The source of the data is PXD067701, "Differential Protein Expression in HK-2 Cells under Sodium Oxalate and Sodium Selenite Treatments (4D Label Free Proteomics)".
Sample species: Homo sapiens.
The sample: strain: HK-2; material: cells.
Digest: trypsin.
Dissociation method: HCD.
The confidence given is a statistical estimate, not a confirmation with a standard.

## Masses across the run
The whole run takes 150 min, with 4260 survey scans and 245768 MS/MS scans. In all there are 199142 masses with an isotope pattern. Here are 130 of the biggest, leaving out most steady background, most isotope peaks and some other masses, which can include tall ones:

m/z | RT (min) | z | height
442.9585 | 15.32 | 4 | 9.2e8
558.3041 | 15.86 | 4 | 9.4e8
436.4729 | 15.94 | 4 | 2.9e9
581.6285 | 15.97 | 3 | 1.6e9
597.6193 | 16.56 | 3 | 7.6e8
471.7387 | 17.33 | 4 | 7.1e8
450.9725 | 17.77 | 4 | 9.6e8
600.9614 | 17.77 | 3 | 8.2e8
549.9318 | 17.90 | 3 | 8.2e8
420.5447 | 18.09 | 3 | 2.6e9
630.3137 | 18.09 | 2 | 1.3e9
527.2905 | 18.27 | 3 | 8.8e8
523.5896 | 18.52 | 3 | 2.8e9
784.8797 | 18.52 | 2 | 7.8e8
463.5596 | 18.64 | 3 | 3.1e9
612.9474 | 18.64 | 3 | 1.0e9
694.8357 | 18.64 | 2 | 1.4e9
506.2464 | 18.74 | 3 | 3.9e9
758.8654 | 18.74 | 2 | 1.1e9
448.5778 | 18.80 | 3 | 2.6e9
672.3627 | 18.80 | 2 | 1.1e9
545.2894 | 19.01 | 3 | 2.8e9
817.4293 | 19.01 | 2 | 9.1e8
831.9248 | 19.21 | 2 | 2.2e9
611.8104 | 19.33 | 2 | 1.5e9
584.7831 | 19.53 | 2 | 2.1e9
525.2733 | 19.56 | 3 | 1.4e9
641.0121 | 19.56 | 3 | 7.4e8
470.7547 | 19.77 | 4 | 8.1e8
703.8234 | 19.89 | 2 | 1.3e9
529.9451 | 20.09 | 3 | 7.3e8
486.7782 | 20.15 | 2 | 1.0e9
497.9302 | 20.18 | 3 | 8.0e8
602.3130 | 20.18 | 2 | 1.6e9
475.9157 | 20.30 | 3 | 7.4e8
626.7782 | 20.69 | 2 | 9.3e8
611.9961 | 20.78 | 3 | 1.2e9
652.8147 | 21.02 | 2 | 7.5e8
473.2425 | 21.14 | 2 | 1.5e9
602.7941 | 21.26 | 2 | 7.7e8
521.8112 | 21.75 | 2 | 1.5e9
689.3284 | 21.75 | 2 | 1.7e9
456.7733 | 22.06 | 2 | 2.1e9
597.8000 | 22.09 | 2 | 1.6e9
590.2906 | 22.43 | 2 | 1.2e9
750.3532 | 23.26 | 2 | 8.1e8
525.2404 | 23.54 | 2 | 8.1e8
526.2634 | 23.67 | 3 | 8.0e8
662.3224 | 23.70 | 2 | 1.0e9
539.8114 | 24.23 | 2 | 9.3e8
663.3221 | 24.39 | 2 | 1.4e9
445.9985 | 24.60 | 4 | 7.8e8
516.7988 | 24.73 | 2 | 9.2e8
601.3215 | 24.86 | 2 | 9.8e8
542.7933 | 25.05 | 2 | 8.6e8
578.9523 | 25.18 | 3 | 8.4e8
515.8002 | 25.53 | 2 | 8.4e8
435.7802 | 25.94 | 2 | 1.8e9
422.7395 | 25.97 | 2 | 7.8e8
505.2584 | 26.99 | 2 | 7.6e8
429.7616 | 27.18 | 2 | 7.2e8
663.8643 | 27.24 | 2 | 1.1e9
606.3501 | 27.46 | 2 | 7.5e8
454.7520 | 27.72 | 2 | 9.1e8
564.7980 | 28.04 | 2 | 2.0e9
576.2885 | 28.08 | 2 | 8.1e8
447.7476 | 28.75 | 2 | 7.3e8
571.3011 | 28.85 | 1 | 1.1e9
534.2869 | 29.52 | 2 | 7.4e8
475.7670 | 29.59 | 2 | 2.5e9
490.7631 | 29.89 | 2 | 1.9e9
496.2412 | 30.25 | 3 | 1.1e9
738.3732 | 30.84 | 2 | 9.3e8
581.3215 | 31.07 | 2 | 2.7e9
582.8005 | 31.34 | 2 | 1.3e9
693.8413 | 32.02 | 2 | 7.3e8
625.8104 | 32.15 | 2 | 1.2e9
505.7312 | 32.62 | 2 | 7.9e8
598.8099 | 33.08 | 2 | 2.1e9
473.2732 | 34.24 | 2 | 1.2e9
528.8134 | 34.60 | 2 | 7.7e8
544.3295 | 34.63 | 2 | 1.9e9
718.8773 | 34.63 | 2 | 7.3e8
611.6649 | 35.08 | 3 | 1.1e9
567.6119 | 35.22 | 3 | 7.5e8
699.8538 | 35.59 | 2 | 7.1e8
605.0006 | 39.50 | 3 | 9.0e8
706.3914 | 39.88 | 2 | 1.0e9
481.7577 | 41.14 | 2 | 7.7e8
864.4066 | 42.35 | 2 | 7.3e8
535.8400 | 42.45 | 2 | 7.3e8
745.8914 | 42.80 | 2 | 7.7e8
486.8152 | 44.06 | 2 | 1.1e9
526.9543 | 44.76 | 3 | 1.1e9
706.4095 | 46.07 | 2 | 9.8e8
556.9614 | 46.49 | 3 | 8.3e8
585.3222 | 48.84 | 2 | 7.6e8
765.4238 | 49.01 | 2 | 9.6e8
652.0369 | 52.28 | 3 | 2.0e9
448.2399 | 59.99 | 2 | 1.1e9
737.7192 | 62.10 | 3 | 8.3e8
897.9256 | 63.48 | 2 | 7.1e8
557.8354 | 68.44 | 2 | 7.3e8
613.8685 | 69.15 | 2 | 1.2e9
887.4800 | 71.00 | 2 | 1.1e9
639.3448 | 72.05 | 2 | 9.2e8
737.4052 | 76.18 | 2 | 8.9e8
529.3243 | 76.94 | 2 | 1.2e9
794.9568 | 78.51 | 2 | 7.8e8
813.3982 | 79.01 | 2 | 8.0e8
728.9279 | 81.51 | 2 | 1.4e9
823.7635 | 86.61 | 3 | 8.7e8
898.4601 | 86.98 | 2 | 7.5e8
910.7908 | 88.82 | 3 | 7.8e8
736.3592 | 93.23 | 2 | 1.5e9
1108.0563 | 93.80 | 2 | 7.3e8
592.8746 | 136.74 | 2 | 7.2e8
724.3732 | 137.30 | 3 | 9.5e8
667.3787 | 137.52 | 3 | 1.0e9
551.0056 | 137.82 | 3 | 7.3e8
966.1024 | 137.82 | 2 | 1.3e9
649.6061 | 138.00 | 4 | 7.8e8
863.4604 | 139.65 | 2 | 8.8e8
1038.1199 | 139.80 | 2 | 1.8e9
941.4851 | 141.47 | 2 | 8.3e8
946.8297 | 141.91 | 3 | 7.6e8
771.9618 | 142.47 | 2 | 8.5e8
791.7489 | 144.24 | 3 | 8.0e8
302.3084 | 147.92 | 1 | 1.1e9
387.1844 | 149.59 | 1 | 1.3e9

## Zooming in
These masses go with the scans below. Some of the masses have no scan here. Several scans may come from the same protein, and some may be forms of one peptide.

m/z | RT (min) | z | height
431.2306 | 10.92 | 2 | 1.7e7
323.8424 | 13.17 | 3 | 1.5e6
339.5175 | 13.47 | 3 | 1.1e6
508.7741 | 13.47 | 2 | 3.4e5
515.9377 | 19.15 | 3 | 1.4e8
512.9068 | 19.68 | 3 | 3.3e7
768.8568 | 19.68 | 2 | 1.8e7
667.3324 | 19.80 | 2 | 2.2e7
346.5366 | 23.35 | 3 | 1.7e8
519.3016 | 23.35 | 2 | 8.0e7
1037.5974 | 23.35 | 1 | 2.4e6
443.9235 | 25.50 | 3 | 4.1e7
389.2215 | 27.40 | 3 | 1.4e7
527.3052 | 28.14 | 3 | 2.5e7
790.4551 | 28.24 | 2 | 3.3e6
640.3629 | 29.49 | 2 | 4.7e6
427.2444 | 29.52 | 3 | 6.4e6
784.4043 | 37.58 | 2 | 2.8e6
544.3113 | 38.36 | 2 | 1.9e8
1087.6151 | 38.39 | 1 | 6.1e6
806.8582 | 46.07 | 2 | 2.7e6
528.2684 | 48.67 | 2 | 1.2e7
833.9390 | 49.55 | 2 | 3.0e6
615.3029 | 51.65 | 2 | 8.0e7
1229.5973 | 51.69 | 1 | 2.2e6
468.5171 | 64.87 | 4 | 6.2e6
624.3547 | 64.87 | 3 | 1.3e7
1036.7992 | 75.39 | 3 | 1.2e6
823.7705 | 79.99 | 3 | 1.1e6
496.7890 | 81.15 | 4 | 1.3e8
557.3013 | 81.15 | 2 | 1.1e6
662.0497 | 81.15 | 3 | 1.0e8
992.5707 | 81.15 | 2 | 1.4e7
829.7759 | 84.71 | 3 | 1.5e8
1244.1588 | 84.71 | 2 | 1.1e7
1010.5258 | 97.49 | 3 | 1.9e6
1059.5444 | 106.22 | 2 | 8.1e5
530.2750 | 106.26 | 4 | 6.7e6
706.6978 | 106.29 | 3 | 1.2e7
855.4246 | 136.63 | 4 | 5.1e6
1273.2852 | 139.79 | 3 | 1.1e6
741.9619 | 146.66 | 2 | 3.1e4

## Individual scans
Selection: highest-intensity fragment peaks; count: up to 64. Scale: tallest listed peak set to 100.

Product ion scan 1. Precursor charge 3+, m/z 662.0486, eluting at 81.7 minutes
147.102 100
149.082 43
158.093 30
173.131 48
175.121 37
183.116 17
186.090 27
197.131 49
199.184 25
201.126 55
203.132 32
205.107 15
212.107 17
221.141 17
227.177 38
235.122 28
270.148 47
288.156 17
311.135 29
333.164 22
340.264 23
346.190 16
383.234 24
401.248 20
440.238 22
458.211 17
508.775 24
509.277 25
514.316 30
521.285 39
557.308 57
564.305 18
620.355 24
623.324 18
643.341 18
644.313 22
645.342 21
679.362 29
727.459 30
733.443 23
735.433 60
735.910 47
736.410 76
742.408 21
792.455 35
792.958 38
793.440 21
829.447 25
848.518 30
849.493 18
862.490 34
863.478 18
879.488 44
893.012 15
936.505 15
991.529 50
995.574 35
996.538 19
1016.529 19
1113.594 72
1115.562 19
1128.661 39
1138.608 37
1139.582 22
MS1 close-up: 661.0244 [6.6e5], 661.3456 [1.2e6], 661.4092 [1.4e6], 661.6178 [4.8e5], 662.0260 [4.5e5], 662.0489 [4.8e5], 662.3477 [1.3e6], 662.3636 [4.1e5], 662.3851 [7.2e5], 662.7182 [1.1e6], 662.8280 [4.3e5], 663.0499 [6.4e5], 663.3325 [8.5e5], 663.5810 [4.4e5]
Annotation:
mz,ion
175.12,y1
643.34,y5
742.41,y6
440.24,y7(2+)
1016.53,y8
508.78,y8(2+)
1113.59,y9
679.36,y11(2+)
792.46,y13(2+)
201.13,b2
288.16,b3
514.32,b5
735.91,b13(2+)
158.09,y1-NH3
183.12,b2-H2O
270.15,b3-H2O
383.23,b4-H2O
173.13,a2
340.26,internal LII
509.28,y8(2+)+i
736.41,b13(2+)+i
792.96,y13(2+)+i
Top candidate: LSSLIILMPHHVEPLER [99%]
From: Serpin H1 (SERPINH1, P50454)

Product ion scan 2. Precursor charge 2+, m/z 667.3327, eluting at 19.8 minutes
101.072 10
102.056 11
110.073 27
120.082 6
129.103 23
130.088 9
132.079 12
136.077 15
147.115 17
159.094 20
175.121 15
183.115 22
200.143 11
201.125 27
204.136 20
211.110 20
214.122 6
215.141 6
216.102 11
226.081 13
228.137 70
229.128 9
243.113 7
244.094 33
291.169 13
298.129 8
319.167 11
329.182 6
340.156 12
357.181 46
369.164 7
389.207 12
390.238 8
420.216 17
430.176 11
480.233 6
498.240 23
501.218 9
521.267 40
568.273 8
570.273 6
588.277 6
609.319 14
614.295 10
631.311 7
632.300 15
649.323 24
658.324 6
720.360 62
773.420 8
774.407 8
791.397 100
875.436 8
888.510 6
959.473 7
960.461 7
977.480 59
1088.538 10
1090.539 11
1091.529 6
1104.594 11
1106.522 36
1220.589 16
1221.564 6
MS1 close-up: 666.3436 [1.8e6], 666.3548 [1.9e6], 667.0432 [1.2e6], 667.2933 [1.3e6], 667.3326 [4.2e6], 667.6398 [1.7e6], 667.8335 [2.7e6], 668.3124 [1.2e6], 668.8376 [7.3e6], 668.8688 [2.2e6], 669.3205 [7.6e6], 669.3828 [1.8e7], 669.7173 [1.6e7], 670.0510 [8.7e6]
Annotation:
mz,ion
147.12,y1
204.14,y2
319.17,y3
420.22,y4
521.27,y5
649.32,y6
720.36,y7
791.40,y8
977.48,y9
1106.52,y10
228.14,b2
357.18,b3
614.30,b5
129.10,y1-H2O
130.09,y1-NH3
631.31,y6-H2O
632.30,y6-NH3
959.47,y9-H2O
960.46,y9-NH3
480.23,y9-H2O(2+)
211.11,b2-NH3
340.16,b3-NH3
200.14,a2
329.18,a3
658.32,precursor-H2O(2+)
216.10,internal NE-CO
244.09,internal NE
430.18,internal NEW
501.22,internal NEWA
101.07,Q immonium
102.06,E immonium
159.09,W immonium
Top candidate: INEWAAQTTDGK [99%]
From: Serpin H1 (SERPINH1, P50454)

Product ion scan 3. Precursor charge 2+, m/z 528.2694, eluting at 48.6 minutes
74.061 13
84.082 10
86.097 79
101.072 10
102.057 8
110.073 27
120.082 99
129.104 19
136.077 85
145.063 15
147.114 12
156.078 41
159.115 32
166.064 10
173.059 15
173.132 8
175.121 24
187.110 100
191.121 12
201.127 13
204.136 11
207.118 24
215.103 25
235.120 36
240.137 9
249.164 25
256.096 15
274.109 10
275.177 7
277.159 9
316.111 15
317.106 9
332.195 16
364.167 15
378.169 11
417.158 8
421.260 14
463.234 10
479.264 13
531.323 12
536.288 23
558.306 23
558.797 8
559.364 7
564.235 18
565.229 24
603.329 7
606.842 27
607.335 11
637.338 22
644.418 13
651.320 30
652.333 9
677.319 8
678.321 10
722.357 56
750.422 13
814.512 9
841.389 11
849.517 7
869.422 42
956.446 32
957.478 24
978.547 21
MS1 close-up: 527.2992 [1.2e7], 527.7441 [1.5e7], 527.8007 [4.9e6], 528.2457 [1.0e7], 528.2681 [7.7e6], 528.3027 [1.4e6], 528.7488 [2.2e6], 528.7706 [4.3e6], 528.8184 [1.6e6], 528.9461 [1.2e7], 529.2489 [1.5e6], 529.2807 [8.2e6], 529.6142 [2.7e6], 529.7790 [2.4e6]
Annotation:
mz,ion
175.12,y1
421.26,y3
536.29,y4
651.32,y5
722.36,y6
869.42,y7
956.45,y8
187.11,b2
159.12,a2
120.08,F immonium
Top candidate: VSFADDFVR [99%]
From: Serpin H1 (SERPINH1, P50454)

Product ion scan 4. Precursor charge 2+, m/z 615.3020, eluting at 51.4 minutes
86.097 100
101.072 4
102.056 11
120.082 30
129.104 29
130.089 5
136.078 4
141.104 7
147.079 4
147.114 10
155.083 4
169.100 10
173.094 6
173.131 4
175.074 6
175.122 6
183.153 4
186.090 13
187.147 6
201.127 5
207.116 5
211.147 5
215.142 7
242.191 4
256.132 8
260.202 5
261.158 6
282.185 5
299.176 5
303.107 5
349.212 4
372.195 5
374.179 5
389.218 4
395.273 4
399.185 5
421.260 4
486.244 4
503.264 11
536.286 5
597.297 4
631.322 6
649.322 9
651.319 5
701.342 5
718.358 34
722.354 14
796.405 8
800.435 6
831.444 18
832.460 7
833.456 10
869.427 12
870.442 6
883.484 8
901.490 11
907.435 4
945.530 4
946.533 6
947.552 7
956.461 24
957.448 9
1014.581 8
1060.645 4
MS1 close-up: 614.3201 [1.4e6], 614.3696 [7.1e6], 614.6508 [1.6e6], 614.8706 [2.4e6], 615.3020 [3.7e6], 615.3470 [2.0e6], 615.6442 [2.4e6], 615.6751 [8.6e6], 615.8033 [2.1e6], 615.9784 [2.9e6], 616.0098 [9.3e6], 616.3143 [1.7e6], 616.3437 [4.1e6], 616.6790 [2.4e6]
Against scan 3, this peptide measures about 174.07 Da heavier. Recurring here: scan 3's y1, y3, y4, y5, y6, y7 and y8.
Annotation:
mz,ion
175.12,y1
421.26,y3
536.29,y4
651.32,y5
722.35,y6
869.43,y7
956.46,y8
175.07,b2
256.13,b3-H2O
147.08,a2
120.08,F immonium
Top candidate: SSVSFADDFVR [99%]
From: Serpin H1 (SERPINH1, P50454)

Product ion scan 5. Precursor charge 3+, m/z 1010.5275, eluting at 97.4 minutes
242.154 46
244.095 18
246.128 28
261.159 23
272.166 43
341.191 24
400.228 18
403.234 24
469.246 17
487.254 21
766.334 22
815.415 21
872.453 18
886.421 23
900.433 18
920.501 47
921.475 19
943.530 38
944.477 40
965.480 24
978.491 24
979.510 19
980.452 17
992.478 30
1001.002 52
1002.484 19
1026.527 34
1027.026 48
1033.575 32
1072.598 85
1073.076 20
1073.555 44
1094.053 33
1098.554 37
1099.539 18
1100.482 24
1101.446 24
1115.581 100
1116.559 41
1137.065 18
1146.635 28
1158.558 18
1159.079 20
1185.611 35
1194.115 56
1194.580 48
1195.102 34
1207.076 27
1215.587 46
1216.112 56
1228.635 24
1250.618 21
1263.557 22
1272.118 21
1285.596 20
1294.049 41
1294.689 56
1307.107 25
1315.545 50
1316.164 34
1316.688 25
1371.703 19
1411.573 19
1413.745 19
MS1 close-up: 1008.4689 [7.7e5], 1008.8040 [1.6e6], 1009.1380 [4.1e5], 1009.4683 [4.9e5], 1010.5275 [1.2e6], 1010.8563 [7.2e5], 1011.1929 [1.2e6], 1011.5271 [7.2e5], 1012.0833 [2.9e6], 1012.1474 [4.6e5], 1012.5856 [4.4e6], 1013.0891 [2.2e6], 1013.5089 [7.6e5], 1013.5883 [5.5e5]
Annotation: none made
Top candidate: no reliable match

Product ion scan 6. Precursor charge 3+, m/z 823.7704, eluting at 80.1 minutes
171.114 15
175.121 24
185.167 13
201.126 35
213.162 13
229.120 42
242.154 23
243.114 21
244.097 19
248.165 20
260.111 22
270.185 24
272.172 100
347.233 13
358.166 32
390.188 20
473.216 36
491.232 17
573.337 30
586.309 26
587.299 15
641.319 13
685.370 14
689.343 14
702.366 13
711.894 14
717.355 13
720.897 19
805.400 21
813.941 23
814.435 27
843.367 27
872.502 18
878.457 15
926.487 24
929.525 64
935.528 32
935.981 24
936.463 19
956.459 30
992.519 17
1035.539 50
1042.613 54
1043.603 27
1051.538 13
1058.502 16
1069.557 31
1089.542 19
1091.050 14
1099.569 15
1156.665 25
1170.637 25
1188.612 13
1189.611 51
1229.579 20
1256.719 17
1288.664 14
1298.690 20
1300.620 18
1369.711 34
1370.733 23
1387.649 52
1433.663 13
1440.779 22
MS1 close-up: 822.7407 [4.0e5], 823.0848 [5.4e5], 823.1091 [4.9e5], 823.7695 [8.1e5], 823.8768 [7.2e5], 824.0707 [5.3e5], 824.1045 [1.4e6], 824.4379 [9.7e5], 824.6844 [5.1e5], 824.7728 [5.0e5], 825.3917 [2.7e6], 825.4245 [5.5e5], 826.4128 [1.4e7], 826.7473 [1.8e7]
Annotation:
mz,ion
248.17,y2
347.23,y3
573.34,y5
1170.64,y11
1298.69,y12
1369.71,y13
685.37,y13(2+)
1440.78,y14
720.90,y14(2+)
813.94,y15(2+)
878.46,y16(2+)
1035.54,y19(2+)
1099.57,y20(2+)
711.89,y14-H2O(2+)
805.40,y15-NH3(2+)
926.49,y17-H2O(2+)
1091.05,y20-NH3(2+)
Top candidate: SALQSINEWAAQT[Dehydrated]TDGKLPEVTK [15%]; else SALQSINEWAAQTT[Dehydrated]DGKLPEVTK [15%]; else SALQSINEWAAQTTD[Dehydrated]GKLPEVTK [10%]
Same sequence; the site is what is uncertain.
From: Serpin H1 (SERPINH1, P50454), if the peptide is right

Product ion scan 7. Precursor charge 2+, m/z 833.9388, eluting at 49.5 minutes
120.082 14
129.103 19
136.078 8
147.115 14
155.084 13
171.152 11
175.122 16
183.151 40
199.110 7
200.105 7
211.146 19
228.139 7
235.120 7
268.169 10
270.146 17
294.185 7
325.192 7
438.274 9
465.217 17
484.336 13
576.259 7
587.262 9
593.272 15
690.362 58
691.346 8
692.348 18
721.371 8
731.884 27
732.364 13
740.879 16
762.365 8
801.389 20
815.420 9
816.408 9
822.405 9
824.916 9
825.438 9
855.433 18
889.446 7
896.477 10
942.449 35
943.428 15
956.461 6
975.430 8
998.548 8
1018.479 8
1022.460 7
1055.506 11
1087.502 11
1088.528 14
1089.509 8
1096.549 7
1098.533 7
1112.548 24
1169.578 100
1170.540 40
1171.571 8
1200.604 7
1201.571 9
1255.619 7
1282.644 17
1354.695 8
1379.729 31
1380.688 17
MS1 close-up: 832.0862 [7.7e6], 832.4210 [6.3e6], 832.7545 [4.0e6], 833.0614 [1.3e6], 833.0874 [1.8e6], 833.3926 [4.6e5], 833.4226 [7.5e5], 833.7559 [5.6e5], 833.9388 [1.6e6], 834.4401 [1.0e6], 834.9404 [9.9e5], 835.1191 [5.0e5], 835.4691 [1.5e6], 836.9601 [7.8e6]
Annotation:
mz,ion
147.12,y1
465.22,y4
593.27,y5
692.35,y6
942.45,y8
1112.55,y10
1169.58,y11
1282.64,y12
1379.73,y13
690.36,y13(2+)
740.88,y14(2+)
129.10,y1-H2O
576.26,y5-NH3
731.88,y14-H2O(2+)
732.36,y14-NH3(2+)
270.15,b3-H2O
824.92,precursor-H2O(2+)
825.44,precursor-NH3(2+)
183.15,internal PI-CO
199.11,internal TP
211.15,internal PI
228.14,internal VQ
268.17,internal PIG
325.19,internal PIGG
438.27,internal PIGGL
136.08,Y immonium
Top candidate: VSTPIGGLSYVQGC[Carbamidomethyl]TK [99%]
From: Medium-chain acyl-CoA ligase ACSF2, mitochondrial (ACSF2, Q96CM8)

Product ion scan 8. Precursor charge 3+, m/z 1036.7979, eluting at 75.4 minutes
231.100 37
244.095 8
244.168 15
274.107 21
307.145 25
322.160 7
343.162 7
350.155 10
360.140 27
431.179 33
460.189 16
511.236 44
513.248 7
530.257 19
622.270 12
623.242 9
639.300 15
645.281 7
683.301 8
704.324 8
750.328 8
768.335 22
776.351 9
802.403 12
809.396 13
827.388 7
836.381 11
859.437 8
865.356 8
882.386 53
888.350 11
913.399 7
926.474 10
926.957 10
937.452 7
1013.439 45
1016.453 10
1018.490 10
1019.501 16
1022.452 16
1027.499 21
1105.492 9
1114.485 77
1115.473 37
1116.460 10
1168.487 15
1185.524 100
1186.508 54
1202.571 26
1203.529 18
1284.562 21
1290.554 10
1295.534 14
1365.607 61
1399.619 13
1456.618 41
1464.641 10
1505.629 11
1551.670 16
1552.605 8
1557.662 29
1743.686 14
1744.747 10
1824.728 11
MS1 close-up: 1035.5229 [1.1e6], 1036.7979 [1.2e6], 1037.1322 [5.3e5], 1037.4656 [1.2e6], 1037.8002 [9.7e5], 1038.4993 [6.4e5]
Annotation:
mz,ion
307.15,y2
511.24,y4
639.30,y5
768.34,y6
882.39,y7
1013.44,y8
1114.49,y9
1185.52,y10
1284.56,y11
1399.62,y12
1456.62,y13
1557.66,y14
1168.49,y19(2+)
231.10,b2
360.14,b3
431.18,b4
530.26,b5
645.28,b6
888.35,b8
1016.45,b9
1365.61,b11
683.30,b11(2+)
1551.67,b12
776.35,b12(2+)
622.27,y5-NH3
750.33,y6-H2O
865.36,y7-NH3
1105.49,b19-NH3(2+)
1290.55,b22-H2O(2+)
244.10,internal DQ
274.11,internal TGD
322.16,internal WY-CO
343.16,internal VDQ
350.16,internal WY
460.19,internal WTGD
Top candidate: TEEAVDQDKWYWTGDVATMNEQGFC[Carbamidomethyl]K [99%]
From: Medium-chain acyl-CoA ligase ACSF2, mitochondrial (ACSF2, Q96CM8)

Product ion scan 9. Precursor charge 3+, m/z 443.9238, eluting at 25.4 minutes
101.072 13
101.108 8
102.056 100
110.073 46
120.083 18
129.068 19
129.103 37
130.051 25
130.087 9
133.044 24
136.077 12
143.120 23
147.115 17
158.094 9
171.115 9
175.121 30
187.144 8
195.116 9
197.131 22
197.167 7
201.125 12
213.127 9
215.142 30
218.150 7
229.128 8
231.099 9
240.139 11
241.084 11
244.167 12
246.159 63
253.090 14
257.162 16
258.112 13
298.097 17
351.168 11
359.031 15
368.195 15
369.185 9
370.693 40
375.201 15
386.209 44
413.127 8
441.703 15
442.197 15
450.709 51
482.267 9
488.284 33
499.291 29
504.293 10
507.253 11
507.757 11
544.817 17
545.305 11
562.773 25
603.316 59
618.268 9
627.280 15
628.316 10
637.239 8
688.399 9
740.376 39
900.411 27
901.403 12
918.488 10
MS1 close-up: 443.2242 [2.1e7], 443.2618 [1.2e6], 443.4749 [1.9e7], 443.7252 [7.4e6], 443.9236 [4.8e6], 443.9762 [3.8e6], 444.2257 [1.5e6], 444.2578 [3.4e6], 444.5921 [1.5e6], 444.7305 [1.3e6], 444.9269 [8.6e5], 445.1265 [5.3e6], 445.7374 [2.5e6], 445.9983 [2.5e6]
Annotation:
mz,ion
147.12,y1
688.40,y6
918.49,y8
129.07,b2
129.10,y1-H2O
130.09,y1-NH3
101.07,a2
101.11,K immonium
102.06,E immonium
Top candidate: AGLGLTEAIDKNK [45%]
From: Serpin H1 (SERPINH1, P50454), if the peptide is right

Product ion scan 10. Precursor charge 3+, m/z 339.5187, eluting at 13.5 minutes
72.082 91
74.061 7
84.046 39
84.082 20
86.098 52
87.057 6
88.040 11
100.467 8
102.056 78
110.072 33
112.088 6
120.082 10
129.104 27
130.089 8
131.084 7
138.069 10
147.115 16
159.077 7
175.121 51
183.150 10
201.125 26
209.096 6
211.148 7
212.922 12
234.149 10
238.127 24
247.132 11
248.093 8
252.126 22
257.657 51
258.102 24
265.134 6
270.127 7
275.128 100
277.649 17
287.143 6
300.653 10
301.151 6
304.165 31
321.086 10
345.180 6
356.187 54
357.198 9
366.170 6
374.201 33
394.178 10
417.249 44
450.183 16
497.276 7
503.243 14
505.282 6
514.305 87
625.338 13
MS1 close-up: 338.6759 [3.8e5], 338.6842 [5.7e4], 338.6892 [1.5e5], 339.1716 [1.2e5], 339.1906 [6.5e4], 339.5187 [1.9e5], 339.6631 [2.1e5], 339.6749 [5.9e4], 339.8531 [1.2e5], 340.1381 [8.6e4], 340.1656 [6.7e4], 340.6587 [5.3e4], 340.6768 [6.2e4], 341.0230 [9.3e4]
Annotation:
mz,ion
175.12,y1
304.17,y2
417.25,y3
514.31,y4
257.66,y4(2+)
275.13,b2
138.07,b2(2+)
374.20,b3
503.24,b4
252.13,b4(2+)
300.65,b5(2+)
357.20,b6(2+)
287.14,y2-NH3
497.28,y4-NH3
625.34,y5-H2O
356.19,b3-H2O
247.13,a2
183.15,internal PL-CO
211.15,internal PL
72.08,V immonium
84.05,E-H2O immonium
86.10,L/I immonium
102.06,E immonium
110.07,H immonium
112.09,R-NH3 immonium
Top candidate: HHVEPLER [99%]
From: Serpin H1 (SERPINH1, P50454)

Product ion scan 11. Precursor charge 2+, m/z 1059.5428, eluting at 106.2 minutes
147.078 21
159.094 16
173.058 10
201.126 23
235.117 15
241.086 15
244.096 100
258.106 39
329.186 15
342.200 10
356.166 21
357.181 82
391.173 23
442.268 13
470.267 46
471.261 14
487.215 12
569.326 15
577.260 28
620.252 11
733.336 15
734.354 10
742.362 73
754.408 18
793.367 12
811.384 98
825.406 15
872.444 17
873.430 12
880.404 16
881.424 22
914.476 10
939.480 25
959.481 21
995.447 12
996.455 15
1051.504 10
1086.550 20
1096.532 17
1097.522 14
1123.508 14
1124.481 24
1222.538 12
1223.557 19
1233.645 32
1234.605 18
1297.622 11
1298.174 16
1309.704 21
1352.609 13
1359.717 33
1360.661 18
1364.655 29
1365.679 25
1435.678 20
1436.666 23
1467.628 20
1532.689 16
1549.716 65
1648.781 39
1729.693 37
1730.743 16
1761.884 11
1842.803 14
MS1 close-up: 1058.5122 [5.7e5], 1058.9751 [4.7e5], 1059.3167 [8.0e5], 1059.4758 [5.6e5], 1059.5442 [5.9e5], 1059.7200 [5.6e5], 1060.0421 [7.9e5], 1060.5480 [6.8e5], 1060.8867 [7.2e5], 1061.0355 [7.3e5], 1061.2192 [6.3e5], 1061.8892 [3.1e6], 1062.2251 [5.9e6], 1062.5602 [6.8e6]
Annotation:
mz,ion
577.26,y4
811.38,y6
939.48,y7
1086.55,y8
1364.66,y10
1435.68,y11
1549.72,y12
1648.78,y13
1761.88,y14
173.06,b2
244.10,b3
357.18,b4
470.27,b5
569.33,b6
754.41,b8
793.37,y6-H2O
1532.69,y12-NH3
872.44,y14-H2O(2+)
329.19,a4
442.27,a5
159.09,W immonium
Top candidate: DGALLVNAMFFKPHWDEK [99%]
From: Serpin H1 (SERPINH1, P50454)

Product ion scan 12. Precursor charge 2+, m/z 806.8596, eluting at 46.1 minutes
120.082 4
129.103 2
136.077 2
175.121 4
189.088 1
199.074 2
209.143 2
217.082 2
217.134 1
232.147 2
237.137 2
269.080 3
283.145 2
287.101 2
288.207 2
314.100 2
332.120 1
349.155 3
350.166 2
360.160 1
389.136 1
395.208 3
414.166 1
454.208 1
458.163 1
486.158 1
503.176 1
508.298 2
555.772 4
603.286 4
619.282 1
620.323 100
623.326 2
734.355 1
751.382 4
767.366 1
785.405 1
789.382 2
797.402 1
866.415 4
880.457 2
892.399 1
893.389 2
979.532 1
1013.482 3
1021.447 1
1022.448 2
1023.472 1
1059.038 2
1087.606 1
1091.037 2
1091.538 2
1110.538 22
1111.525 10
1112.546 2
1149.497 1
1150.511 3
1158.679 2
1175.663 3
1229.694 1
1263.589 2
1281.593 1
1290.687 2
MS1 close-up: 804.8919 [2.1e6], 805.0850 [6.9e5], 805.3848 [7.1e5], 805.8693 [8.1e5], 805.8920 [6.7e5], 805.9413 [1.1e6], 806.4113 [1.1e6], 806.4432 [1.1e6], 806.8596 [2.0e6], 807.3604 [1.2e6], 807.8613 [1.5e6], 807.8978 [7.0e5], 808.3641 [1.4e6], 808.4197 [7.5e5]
Annotation:
mz,ion
175.12,y1
232.15,y2
395.21,y3
508.30,y4
623.33,y5
751.38,y6
866.42,y7
1013.48,y8
1110.54,y9
555.77,y9(2+)
1281.59,y11
217.08,b2
389.14,b4
503.18,b5
734.36,y6-NH3
1263.59,y11-H2O
199.07,b2-H2O
314.10,b3-H2O
486.16,b5-NH3
189.09,a2
287.10,internal DGN
360.16,internal PFD
120.08,F immonium
136.08,Y immonium
Top candidate: DTDGNPFDQDIYGR [99%]
From: Serpin H1 (SERPINH1, P50454)

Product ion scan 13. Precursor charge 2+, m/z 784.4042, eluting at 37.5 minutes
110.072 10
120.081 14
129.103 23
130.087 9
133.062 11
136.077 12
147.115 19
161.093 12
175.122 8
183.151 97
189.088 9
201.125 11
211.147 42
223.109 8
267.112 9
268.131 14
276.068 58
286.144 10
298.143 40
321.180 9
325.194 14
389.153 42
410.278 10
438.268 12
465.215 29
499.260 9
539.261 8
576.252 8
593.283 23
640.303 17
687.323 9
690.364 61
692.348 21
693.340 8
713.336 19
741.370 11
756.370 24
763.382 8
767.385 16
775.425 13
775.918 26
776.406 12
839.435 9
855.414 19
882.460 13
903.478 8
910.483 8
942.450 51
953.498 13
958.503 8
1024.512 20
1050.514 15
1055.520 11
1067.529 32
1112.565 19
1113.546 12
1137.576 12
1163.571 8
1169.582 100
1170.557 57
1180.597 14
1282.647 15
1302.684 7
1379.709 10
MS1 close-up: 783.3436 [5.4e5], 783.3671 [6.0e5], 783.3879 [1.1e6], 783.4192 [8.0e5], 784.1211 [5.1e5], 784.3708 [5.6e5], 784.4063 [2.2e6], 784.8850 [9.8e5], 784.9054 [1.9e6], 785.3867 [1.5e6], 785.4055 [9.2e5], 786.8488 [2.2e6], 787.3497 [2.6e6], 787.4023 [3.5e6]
Against scan 7, the neutral mass is about 99.07 Da lighter. The peaks in common include scan 7's y5, y6, y8, y10, y11, y12, y13 and y13(2+).
Annotation:
mz,ion
147.12,y1
465.22,y4
593.28,y5
692.35,y6
855.41,y7
942.45,y8
1055.52,y9
1112.57,y10
1169.58,y11
1282.65,y12
1379.71,y13
690.36,y13(2+)
189.09,b2
286.14,b3
129.10,y1-H2O
130.09,y1-NH3
576.25,y5-NH3
268.13,b3-H2O
161.09,a2
325.19,internal PIGG
136.08,Y immonium
Top candidate: STPIGGLSYVQGC[Carbamidomethyl]TK [99%]
From: Medium-chain acyl-CoA ligase ACSF2, mitochondrial (ACSF2, Q96CM8)

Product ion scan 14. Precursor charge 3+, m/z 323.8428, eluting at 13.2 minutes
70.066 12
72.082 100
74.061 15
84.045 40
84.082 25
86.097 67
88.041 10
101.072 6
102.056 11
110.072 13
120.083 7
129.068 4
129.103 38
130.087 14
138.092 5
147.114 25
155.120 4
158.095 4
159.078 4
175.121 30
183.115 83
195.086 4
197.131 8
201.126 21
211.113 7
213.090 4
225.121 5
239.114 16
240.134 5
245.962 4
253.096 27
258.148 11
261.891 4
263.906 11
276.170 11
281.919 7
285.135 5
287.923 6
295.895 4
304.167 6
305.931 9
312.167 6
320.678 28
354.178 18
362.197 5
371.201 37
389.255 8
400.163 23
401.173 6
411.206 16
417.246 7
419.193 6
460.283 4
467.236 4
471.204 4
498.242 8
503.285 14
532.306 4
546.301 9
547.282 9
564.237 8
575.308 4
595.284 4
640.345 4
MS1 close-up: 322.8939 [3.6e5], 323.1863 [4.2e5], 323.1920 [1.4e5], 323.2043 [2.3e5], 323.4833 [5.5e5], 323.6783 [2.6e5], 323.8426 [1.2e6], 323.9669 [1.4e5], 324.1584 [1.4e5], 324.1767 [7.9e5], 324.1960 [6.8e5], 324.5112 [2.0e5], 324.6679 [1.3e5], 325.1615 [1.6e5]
Annotation:
mz,ion
147.11,y1
74.06,y1(2+)
138.09,y2(2+)
503.29,y4
640.35,y5
320.68,y5(2+)
371.20,y6(2+)
129.10,y1-H2O
130.09,y1-NH3
258.15,y2-NH3
312.17,y5-NH3(2+)
362.20,y6-H2O(2+)
211.11,b2-H2O
102.06,a1
201.13,a2
239.11,internal TH
253.10,internal HD
72.08,V immonium
84.05,E-H2O immonium
84.08,K-NH3 immonium
86.10,L/I immonium
88.04,D immonium
101.07,Q immonium
110.07,H immonium
Top candidate: EVTHDLQK [95%]
From: Serpin H1 (SERPINH1, P50454)

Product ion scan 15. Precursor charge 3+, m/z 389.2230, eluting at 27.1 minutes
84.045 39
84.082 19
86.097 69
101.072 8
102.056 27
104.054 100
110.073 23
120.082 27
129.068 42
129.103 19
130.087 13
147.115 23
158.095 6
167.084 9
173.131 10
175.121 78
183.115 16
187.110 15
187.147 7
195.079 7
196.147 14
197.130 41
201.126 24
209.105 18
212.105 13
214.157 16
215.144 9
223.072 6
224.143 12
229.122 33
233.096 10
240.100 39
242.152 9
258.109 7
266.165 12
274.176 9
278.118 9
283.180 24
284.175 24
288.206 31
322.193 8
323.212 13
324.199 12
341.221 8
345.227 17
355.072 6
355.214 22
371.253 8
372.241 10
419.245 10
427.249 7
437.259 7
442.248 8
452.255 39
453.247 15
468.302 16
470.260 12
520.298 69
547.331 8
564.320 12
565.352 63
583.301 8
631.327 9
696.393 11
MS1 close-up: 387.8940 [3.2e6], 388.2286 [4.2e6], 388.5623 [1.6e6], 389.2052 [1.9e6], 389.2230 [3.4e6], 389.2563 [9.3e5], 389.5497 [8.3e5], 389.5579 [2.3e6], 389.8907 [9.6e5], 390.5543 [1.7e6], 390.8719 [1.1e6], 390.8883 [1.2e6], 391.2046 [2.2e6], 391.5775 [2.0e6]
Annotation:
mz,ion
147.12,y1
284.18,y2
355.21,y3
468.30,y4
565.35,y5
283.18,y5(2+)
696.39,y6
242.15,b2
341.22,b3
470.26,b4
129.10,y1-H2O
130.09,y1-NH3
266.17,y2-H2O
224.14,b2-H2O
323.21,b3-H2O
324.20,b3-NH3
452.26,b4-H2O
453.25,b4-NH3
583.30,b5-H2O
101.07,a1
214.16,a2
322.19,internal LAH
419.25,internal PLAH
84.05,E-H2O immonium
84.08,K-NH3 immonium
86.10,L/I immonium
102.06,E immonium
104.05,M immonium
110.07,H immonium
Top candidate: QIVEMPLAHK [99%]
From: Serpin H1 (SERPINH1, P50454)

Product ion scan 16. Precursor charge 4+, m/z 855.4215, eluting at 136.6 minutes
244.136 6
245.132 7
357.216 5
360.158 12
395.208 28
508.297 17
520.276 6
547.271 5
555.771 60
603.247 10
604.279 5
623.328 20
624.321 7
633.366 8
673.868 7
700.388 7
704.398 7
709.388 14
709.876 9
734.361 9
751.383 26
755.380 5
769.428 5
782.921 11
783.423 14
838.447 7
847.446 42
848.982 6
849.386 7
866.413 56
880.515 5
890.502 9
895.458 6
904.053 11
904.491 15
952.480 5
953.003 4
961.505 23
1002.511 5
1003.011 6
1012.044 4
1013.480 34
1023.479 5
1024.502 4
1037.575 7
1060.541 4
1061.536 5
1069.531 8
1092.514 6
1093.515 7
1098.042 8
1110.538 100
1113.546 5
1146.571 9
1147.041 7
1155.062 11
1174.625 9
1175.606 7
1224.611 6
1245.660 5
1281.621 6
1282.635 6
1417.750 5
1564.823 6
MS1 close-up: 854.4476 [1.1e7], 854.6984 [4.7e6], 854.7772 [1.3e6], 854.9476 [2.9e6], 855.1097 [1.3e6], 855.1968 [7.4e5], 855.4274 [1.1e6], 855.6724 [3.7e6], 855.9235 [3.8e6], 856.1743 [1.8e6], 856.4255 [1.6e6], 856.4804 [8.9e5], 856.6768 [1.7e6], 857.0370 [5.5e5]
Against scan 12, the neutral mass is about 1805.95 Da heavier. The peaks in common include that scan's y3, y4, y6, y7, y8, y9, y9(2+) and y11.
Annotation:
mz,ion
395.21,y3
508.30,y4
751.38,y6
866.41,y7
1013.48,y8
1110.54,y9
555.77,y9(2+)
1281.62,y11
357.22,b3
520.28,b4
633.37,b5
704.40,b6
890.50,b8
1037.58,b9
1174.63,b10
1245.66,b11
623.33,b11(2+)
673.87,b12(2+)
1417.75,b13
709.39,b13(2+)
1564.82,b14
782.92,b14(2+)
847.45,b15(2+)
961.51,b17(2+)
1069.53,b19(2+)
1098.04,b20(2+)
1155.06,b21(2+)
734.36,y6-NH3
849.39,y7-NH3
1092.51,y9-H2O
1093.52,y9-NH3
604.28,y10-NH3(2+)
700.39,b13-H2O(2+)
838.45,b15-H2O(2+)
895.46,b16-NH3(2+)
952.48,b17-H2O(2+)
1003.01,b18-H2O(2+)
1060.54,b19-H2O(2+)
1146.57,b21-NH3(2+)
245.13,internal PF
360.16,internal PFD
603.25,internal PFDQD
783.42,b14(2+)+i
1282.64,y11+i
Top candidate: KDLYLASVFHATAFELDTDGNPFDQDIYGR [99%]
From: Serpin H1 (SERPINH1, P50454)

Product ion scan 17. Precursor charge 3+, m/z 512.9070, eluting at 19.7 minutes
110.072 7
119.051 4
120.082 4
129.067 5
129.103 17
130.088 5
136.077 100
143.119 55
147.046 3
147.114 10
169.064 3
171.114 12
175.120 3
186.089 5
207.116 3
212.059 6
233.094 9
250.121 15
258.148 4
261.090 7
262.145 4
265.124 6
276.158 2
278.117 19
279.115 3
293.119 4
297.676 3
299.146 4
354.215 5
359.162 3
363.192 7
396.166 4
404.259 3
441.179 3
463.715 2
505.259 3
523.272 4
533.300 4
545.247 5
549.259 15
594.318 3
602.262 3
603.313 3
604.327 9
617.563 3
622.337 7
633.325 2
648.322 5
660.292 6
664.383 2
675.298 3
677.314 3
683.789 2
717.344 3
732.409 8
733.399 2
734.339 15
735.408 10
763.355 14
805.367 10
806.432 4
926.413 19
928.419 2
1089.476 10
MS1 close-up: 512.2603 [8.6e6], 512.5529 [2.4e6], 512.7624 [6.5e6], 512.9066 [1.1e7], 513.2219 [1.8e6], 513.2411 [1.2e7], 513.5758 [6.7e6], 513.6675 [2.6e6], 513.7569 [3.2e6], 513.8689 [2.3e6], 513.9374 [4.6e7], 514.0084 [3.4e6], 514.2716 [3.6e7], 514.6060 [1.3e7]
Annotation:
mz,ion
147.11,y1
276.16,y2
404.26,y3
533.30,y4
648.32,y5
763.36,y6
926.41,y7
463.72,y7(2+)
1089.48,y8
545.25,y8(2+)
602.26,y9(2+)
683.79,y10(2+)
171.11,b2
129.10,y1-H2O
130.09,y1-NH3
258.15,y2-H2O
675.30,y10-NH3(2+)
143.12,a2
250.12,internal YN-CO
278.12,internal YN
441.18,internal YNY
136.08,Y immonium
Top candidate: GLYNYYDDEKEK [99%]
From: Serpin H1 (SERPINH1, P50454)

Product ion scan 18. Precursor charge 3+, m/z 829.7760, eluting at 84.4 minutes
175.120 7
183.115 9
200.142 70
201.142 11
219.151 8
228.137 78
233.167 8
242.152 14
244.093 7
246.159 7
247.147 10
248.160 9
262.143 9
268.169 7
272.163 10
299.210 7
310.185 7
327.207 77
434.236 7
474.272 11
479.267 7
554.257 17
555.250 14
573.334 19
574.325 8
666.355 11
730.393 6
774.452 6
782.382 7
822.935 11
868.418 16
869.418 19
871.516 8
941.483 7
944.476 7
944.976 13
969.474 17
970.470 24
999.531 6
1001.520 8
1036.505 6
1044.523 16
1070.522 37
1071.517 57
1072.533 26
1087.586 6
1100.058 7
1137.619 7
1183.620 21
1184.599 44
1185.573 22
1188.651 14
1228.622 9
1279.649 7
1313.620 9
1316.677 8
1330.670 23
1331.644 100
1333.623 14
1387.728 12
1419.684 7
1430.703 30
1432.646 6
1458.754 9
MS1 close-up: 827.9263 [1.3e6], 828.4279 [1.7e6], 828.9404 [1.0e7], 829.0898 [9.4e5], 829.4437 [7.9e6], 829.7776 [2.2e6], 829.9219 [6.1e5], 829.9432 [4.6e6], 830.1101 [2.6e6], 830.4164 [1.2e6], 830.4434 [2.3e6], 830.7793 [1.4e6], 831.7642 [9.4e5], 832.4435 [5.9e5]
Annotation:
mz,ion
248.16,y2
573.33,y5
871.52,y8
1087.59,y10
1188.65,y11
1387.73,y13
1458.75,y14
822.94,y15(2+)
944.48,y17(2+)
1044.52,y19(2+)
272.16,b3
1100.06,y20-NH3(2+)
944.98,y17(2+)+i
Top candidate: SALQSINEWAAQTTDGKLPEVTK [90%]
From: Serpin H1 (SERPINH1, P50454)

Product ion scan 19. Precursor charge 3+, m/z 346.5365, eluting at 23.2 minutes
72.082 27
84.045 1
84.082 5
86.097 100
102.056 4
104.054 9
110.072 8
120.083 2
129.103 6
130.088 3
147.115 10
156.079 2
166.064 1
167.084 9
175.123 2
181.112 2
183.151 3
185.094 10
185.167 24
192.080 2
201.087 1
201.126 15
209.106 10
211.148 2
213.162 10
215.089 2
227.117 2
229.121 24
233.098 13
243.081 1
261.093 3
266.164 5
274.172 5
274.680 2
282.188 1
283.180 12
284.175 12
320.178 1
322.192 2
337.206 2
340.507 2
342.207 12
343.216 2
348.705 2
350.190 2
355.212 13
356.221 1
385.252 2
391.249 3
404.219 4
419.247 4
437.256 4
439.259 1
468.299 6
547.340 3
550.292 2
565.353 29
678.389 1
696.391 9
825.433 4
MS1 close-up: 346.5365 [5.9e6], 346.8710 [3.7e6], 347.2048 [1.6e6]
Against scan 15, this peptide measures about 128.06 Da lighter. Recurring here: scan 15's y1, y2, y3, y4, y5, y5(2+) and y6. Moved by the same mass: that scan's b3 to 213.16 (b2 here), b4 to 342.21 (b3 here).
Annotation:
mz,ion
147.12,y1
284.18,y2
355.21,y3
468.30,y4
565.35,y5
283.18,y5(2+)
696.39,y6
825.43,y7
213.16,b2
342.21,b3
129.10,y1-H2O
130.09,y1-NH3
266.16,y2-H2O
404.22,y7-H2O(2+)
185.17,a2
181.11,internal AH-CO
183.15,internal PL-CO
201.13,internal VE-CO
209.11,internal AH
211.15,internal PL
229.12,internal VE
233.10,internal EM-CO
243.08,internal EM-H2O
261.09,internal EM
322.19,internal LAH
419.25,internal PLAH
72.08,V immonium
84.05,E-H2O immonium
84.08,K-NH3 immonium
86.10,L/I immonium
102.06,E immonium
104.05,M immonium
110.07,H immonium
Top candidate: IVEMPLAHK [99%]
From: Serpin H1 (SERPINH1, P50454)

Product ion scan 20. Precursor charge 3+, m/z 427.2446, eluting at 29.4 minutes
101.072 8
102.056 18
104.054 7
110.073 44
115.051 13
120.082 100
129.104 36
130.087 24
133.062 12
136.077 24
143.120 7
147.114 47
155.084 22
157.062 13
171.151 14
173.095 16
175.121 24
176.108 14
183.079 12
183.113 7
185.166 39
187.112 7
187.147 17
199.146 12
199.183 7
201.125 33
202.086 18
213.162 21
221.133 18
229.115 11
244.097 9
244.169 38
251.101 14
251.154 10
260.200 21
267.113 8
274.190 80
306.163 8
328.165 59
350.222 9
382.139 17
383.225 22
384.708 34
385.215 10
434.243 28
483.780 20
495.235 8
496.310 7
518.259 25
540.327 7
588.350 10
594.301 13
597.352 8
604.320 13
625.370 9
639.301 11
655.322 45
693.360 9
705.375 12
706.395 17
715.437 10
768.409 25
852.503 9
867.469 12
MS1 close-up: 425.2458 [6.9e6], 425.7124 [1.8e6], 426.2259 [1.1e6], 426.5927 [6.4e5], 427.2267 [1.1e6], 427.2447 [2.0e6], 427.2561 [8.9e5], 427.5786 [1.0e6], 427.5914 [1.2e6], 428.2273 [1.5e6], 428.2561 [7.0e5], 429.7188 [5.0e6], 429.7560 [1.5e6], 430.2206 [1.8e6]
Annotation:
mz,ion
175.12,y1
274.19,y2
518.26,y4
655.32,y5
328.17,y5(2+)
768.41,y6
384.71,y6(2+)
867.47,y7
434.24,y7(2+)
483.78,y8(2+)
183.08,b2-H2O
102.06,a1
173.10,a2
350.22,internal VLH
382.14,internal HED
110.07,H immonium
Top candidate: EALVVLHEDVR [99%]
From: Medium-chain acyl-CoA ligase ACSF2, mitochondrial (ACSF2, Q96CM8)

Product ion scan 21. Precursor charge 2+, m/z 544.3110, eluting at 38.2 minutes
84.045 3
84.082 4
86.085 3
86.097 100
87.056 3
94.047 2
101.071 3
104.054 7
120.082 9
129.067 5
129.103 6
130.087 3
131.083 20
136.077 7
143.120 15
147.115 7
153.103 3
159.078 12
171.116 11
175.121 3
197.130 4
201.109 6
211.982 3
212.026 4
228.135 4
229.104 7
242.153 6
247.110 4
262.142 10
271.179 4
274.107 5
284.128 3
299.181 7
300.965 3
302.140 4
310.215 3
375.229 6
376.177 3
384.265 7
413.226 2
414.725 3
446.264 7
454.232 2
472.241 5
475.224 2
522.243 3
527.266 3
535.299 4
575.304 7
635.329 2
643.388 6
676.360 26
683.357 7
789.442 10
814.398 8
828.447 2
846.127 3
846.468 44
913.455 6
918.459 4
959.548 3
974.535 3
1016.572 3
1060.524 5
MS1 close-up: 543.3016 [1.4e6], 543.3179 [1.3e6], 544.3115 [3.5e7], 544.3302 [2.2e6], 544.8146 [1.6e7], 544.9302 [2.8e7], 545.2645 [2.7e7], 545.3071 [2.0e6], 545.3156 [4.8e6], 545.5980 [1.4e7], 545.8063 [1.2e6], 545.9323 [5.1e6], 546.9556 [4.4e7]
Annotation:
mz,ion
147.12,y1
262.14,y2
375.23,y3
446.26,y4
575.30,y5
676.36,y6
789.44,y7
846.47,y8
959.55,y9
1016.57,y10
129.07,b2
242.15,b3
129.10,y1-H2O
130.09,y1-NH3
828.45,y8-H2O
414.73,y8-H2O(2+)
101.07,a2
535.30,precursor-H2O(2+)
143.12,internal GL-CO
171.12,internal GL
228.14,internal GLG
284.13,internal TEA-H2O
302.14,internal TEA
84.05,E-H2O immonium
84.08,K-NH3 immonium
86.10,L/I immonium
Top candidate: AGLGLTEAIDK [99%]
From: Serpin H1 (SERPINH1, P50454)

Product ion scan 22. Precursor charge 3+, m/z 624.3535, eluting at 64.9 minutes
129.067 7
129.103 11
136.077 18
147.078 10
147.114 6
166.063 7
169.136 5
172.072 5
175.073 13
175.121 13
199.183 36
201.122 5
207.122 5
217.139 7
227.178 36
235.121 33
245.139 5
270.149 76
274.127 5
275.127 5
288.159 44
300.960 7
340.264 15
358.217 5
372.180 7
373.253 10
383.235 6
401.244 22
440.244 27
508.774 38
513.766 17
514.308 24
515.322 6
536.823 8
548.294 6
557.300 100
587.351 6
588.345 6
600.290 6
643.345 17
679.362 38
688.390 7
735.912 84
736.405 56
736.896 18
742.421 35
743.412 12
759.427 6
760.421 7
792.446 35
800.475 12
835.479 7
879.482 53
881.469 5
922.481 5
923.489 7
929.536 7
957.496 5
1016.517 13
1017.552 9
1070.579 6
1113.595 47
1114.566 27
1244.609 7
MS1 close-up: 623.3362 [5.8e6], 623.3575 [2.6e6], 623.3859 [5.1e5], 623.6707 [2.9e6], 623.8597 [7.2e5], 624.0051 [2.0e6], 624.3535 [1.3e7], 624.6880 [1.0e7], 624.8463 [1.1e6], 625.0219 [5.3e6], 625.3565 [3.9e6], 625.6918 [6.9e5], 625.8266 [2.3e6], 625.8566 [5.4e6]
Relative to scan 1, the neutral mass is about 113.09 Da lighter. The peaks in common include scan 1's y1, y5, y6, y7(2+), y8, y8(2+), y9 and y13(2+). Shifted by that mass, divided by the ion's charge: that scan's b3 to 175.07 (b2 here), b13(2+) to 679.36 (b12(2+) here).
Annotation:
mz,ion
175.12,y1
514.31,y4
643.35,y5
742.42,y6
879.48,y7
440.24,y7(2+)
1016.52,y8
508.77,y8(2+)
1113.60,y9
557.30,y9(2+)
1244.61,y10
735.91,y12(2+)
792.45,y13(2+)
175.07,b2
288.16,b3
401.24,b4
679.36,b12(2+)
548.29,y9-H2O(2+)
270.15,b3-H2O
383.24,b4-H2O
147.08,a2
199.18,internal LI-CO
227.18,internal LI
235.12,internal PH
275.13,internal HH
340.26,internal LII
372.18,internal PHH
Top candidate: SSLIILMPHHVEPLER [99%]
From: Serpin H1 (SERPINH1, P50454)

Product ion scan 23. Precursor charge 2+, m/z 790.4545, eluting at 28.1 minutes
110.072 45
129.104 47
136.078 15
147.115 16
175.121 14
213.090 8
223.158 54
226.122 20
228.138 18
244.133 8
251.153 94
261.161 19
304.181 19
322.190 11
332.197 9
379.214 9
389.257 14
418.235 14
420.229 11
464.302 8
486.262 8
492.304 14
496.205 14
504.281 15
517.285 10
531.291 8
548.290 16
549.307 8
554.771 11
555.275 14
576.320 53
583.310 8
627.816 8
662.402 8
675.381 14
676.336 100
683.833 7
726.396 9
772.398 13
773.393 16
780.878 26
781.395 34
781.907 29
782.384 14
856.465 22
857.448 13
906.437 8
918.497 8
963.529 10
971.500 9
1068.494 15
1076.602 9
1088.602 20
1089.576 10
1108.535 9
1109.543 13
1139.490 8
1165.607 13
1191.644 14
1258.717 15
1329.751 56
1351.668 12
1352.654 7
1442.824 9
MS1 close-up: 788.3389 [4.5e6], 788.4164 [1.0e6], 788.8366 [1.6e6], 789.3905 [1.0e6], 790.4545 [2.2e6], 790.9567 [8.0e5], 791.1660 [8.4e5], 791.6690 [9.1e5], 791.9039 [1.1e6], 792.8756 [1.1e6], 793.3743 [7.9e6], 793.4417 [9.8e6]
Annotation:
mz,ion
147.12,y1
261.16,y2
389.26,y3
504.28,y4
918.50,y8
1088.60,y10
1258.72,y12
1329.75,y13
1442.82,y14
251.15,b2
322.19,b3
379.21,b4
492.30,b5
549.31,b6
662.40,b7
963.53,b10
1076.60,b11
1191.64,b12
129.10,y1-H2O
244.13,y2-NH3
486.26,y4-H2O
304.18,b3-H2O
223.16,a2
464.30,a5
228.14,internal GLG
110.07,H immonium
Top candidate: HLAGLGLTEAIDKNK [99%]
From: Serpin H1 (SERPINH1, P50454)

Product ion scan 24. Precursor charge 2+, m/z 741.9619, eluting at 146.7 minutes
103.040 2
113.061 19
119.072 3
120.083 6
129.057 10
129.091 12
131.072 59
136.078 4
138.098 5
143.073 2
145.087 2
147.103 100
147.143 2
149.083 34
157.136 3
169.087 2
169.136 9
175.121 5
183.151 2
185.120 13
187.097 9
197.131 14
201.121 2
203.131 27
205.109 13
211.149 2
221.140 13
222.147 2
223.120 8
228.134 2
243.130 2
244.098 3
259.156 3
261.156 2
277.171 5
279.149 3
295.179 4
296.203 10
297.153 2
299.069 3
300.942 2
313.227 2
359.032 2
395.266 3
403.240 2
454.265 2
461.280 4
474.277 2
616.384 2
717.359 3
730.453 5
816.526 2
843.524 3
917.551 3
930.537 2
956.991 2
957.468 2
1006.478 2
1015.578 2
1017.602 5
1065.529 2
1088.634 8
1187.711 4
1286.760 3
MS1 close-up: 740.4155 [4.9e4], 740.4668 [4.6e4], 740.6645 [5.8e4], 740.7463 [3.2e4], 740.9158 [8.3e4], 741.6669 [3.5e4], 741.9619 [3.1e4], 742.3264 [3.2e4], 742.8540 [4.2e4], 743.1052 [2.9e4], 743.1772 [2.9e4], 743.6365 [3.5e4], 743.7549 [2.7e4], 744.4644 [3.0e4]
Annotation:
mz,ion
261.16,y3
461.28,y5
730.45,y8
843.52,y9
1017.60,y11
1088.63,y12
1187.71,y13
1286.76,y14
197.13,b2
296.20,b3
395.27,b4
169.14,a2
Top candidate: PVVVASSLGLVSLGGK [80%]
From: Serpin H1 (SERPINH1, P50454), if the peptide is right

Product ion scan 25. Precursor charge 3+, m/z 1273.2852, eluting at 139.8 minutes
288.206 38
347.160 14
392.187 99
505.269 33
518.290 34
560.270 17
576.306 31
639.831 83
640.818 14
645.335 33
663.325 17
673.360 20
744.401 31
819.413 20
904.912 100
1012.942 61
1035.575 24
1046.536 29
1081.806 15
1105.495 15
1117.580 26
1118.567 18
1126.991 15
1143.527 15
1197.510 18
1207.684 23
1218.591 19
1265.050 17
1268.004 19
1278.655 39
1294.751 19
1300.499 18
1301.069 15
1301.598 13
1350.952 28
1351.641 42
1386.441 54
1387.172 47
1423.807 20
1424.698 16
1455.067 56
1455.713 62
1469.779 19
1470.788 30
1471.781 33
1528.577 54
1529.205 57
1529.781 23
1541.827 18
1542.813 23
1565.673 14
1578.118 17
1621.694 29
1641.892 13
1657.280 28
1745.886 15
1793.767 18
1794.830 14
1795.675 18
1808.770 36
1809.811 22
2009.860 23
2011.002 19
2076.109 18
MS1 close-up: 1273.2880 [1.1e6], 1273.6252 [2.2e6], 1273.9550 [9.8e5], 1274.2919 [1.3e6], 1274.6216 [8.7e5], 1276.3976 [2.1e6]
Annotation:
mz,ion
288.21,y2
1035.58,y8
518.29,y8(2+)
1278.66,y10
639.83,y10(2+)
819.41,y13(2+)
1657.28,y29(2+)
392.19,b3
505.27,b4
576.31,b5
1046.54,b9
1117.58,b10
645.34,b12(2+)
744.40,b7-H2O
Top candidate: DLYLASVFHATAFELDTDGNPFDQDIYGREELR [90%]
From: Serpin H1 (SERPINH1, P50454)

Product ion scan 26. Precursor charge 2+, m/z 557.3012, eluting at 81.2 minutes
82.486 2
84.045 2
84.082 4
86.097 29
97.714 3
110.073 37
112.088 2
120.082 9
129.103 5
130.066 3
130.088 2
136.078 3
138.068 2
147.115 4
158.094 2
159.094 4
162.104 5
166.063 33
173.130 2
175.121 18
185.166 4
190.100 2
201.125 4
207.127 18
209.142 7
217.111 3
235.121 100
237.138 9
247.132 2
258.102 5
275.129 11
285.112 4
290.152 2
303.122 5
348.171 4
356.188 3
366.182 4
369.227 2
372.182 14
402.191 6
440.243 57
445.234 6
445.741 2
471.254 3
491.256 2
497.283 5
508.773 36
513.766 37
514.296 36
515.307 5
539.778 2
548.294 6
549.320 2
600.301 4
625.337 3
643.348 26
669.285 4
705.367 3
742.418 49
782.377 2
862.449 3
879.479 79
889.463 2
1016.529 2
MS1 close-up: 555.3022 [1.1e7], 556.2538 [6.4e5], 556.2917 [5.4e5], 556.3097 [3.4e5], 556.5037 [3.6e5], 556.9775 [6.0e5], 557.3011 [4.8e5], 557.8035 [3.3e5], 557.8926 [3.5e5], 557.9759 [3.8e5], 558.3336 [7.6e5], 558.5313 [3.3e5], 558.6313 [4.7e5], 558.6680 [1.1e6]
Compared with scan 10, this peptide measures about 97.05 Da heavier. The peaks in common include that scan's y1. Moved by the same mass: scan 10's b2 to 372.18 (b3 here), b3 to 471.25 (b4 here), b4 to 600.30 (b5 here).
Annotation:
mz,ion
175.12,y1
643.35,y5
742.42,y6
879.48,y7
440.24,y7(2+)
508.77,y8(2+)
235.12,b2
372.18,b3
471.25,b4
600.30,b5
158.09,y1-NH3
625.34,y5-H2O
862.45,y7-NH3
217.11,b2-H2O
207.13,a2
548.29,precursor-H2O(2+)
209.14,internal HV-CO
237.14,internal HV
247.13,internal HH-CO
275.13,internal HH
348.17,internal HVE-H2O
366.18,internal HVE
84.05,E-H2O immonium
86.10,L/I immonium
110.07,H immonium
112.09,R-NH3 immonium
Top candidate: PHHVEPLER [99%]
From: Serpin H1 (SERPINH1, P50454)

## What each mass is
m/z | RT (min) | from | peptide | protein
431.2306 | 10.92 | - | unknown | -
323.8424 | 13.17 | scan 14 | EVTHDLQK | SERPINH1
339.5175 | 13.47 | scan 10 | HHVEPLER | SERPINH1
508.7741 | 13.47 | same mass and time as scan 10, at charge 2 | HHVEPLER | SERPINH1
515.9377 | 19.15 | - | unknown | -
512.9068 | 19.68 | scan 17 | GLYNYYDDEKEK | SERPINH1
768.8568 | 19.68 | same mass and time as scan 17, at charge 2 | GLYNYYDDEKEK | SERPINH1
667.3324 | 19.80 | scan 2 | INEWAAQTTDGK | SERPINH1
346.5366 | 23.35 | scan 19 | IVEMPLAHK | SERPINH1
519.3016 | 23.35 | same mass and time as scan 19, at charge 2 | IVEMPLAHK | SERPINH1
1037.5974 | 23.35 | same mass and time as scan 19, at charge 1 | IVEMPLAHK | SERPINH1
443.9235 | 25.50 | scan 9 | AGLGLTEAIDKNK (only a guess) | SERPINH1, if the peptide is right
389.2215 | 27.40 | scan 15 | QIVEMPLAHK | SERPINH1
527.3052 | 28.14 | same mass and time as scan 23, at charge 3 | HLAGLGLTEAIDKNK | SERPINH1
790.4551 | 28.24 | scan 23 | HLAGLGLTEAIDKNK | SERPINH1
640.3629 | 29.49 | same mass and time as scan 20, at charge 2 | EALVVLHEDVR | ACSF2
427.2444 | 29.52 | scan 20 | EALVVLHEDVR | ACSF2
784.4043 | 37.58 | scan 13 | STPIGGLSYVQGC[Carbamidomethyl]TK | ACSF2
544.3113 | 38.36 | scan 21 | AGLGLTEAIDK | SERPINH1
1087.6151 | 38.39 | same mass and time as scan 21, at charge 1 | AGLGLTEAIDK | SERPINH1
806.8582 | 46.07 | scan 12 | DTDGNPFDQDIYGR | SERPINH1
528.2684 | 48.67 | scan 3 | VSFADDFVR | SERPINH1
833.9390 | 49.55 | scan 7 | VSTPIGGLSYVQGC[Carbamidomethyl]TK | ACSF2
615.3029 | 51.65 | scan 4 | SSVSFADDFVR | SERPINH1
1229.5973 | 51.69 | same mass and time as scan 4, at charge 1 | SSVSFADDFVR | SERPINH1
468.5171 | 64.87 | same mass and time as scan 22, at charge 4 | SSLIILMPHHVEPLER | SERPINH1
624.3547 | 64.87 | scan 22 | SSLIILMPHHVEPLER | SERPINH1
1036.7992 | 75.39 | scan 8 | TEEAVDQDKWYWTGDVATMNEQGFC[Carbamidomethyl]K | ACSF2
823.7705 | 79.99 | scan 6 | SALQSINEWAAQT[Dehydrated]TDGKLPEVTK (only a guess) | SERPINH1, if the peptide is right
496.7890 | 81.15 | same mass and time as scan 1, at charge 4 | LSSLIILMPHHVEPLER | SERPINH1
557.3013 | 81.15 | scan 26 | PHHVEPLER | SERPINH1
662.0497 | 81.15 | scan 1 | LSSLIILMPHHVEPLER | SERPINH1
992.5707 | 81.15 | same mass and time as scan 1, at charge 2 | LSSLIILMPHHVEPLER | SERPINH1
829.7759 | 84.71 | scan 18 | SALQSINEWAAQTTDGKLPEVTK | SERPINH1
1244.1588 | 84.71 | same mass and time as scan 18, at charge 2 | SALQSINEWAAQTTDGKLPEVTK | SERPINH1
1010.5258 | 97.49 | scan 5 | unknown | -
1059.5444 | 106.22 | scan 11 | DGALLVNAMFFKPHWDEK | SERPINH1
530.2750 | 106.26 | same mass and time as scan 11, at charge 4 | DGALLVNAMFFKPHWDEK | SERPINH1
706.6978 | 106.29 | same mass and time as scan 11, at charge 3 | DGALLVNAMFFKPHWDEK | SERPINH1
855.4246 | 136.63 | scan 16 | KDLYLASVFHATAFELDTDGNPFDQDIYGR | SERPINH1
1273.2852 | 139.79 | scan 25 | DLYLASVFHATAFELDTDGNPFDQDIYGREELR | SERPINH1
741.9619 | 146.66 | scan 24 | PVVVASSLGLVSLGGK (uncertain) | SERPINH1, if the peptide is right

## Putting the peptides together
- Scans 1, 2, 3, 4, 10, 11, 12, 14, 15, 16, 17, 18, 19, 21, 22, 23, 25 and 26: 18 peptides of Serpin H1 (SERPINH1, P50454). These scans cover residues 138-148, 168-190, 196-213, 241-252, 254-280, 312-334 and 344-377 of its 418 residues. Scans 6, 9 and 24 may belong here too.
- Scans 7, 8, 13 and 20: 4 peptides of Medium-chain acyl-CoA ligase ACSF2, mitochondrial (ACSF2, Q96CM8). These scans cover residues 51-66, 89-99 and 479-504 of its 615 residues.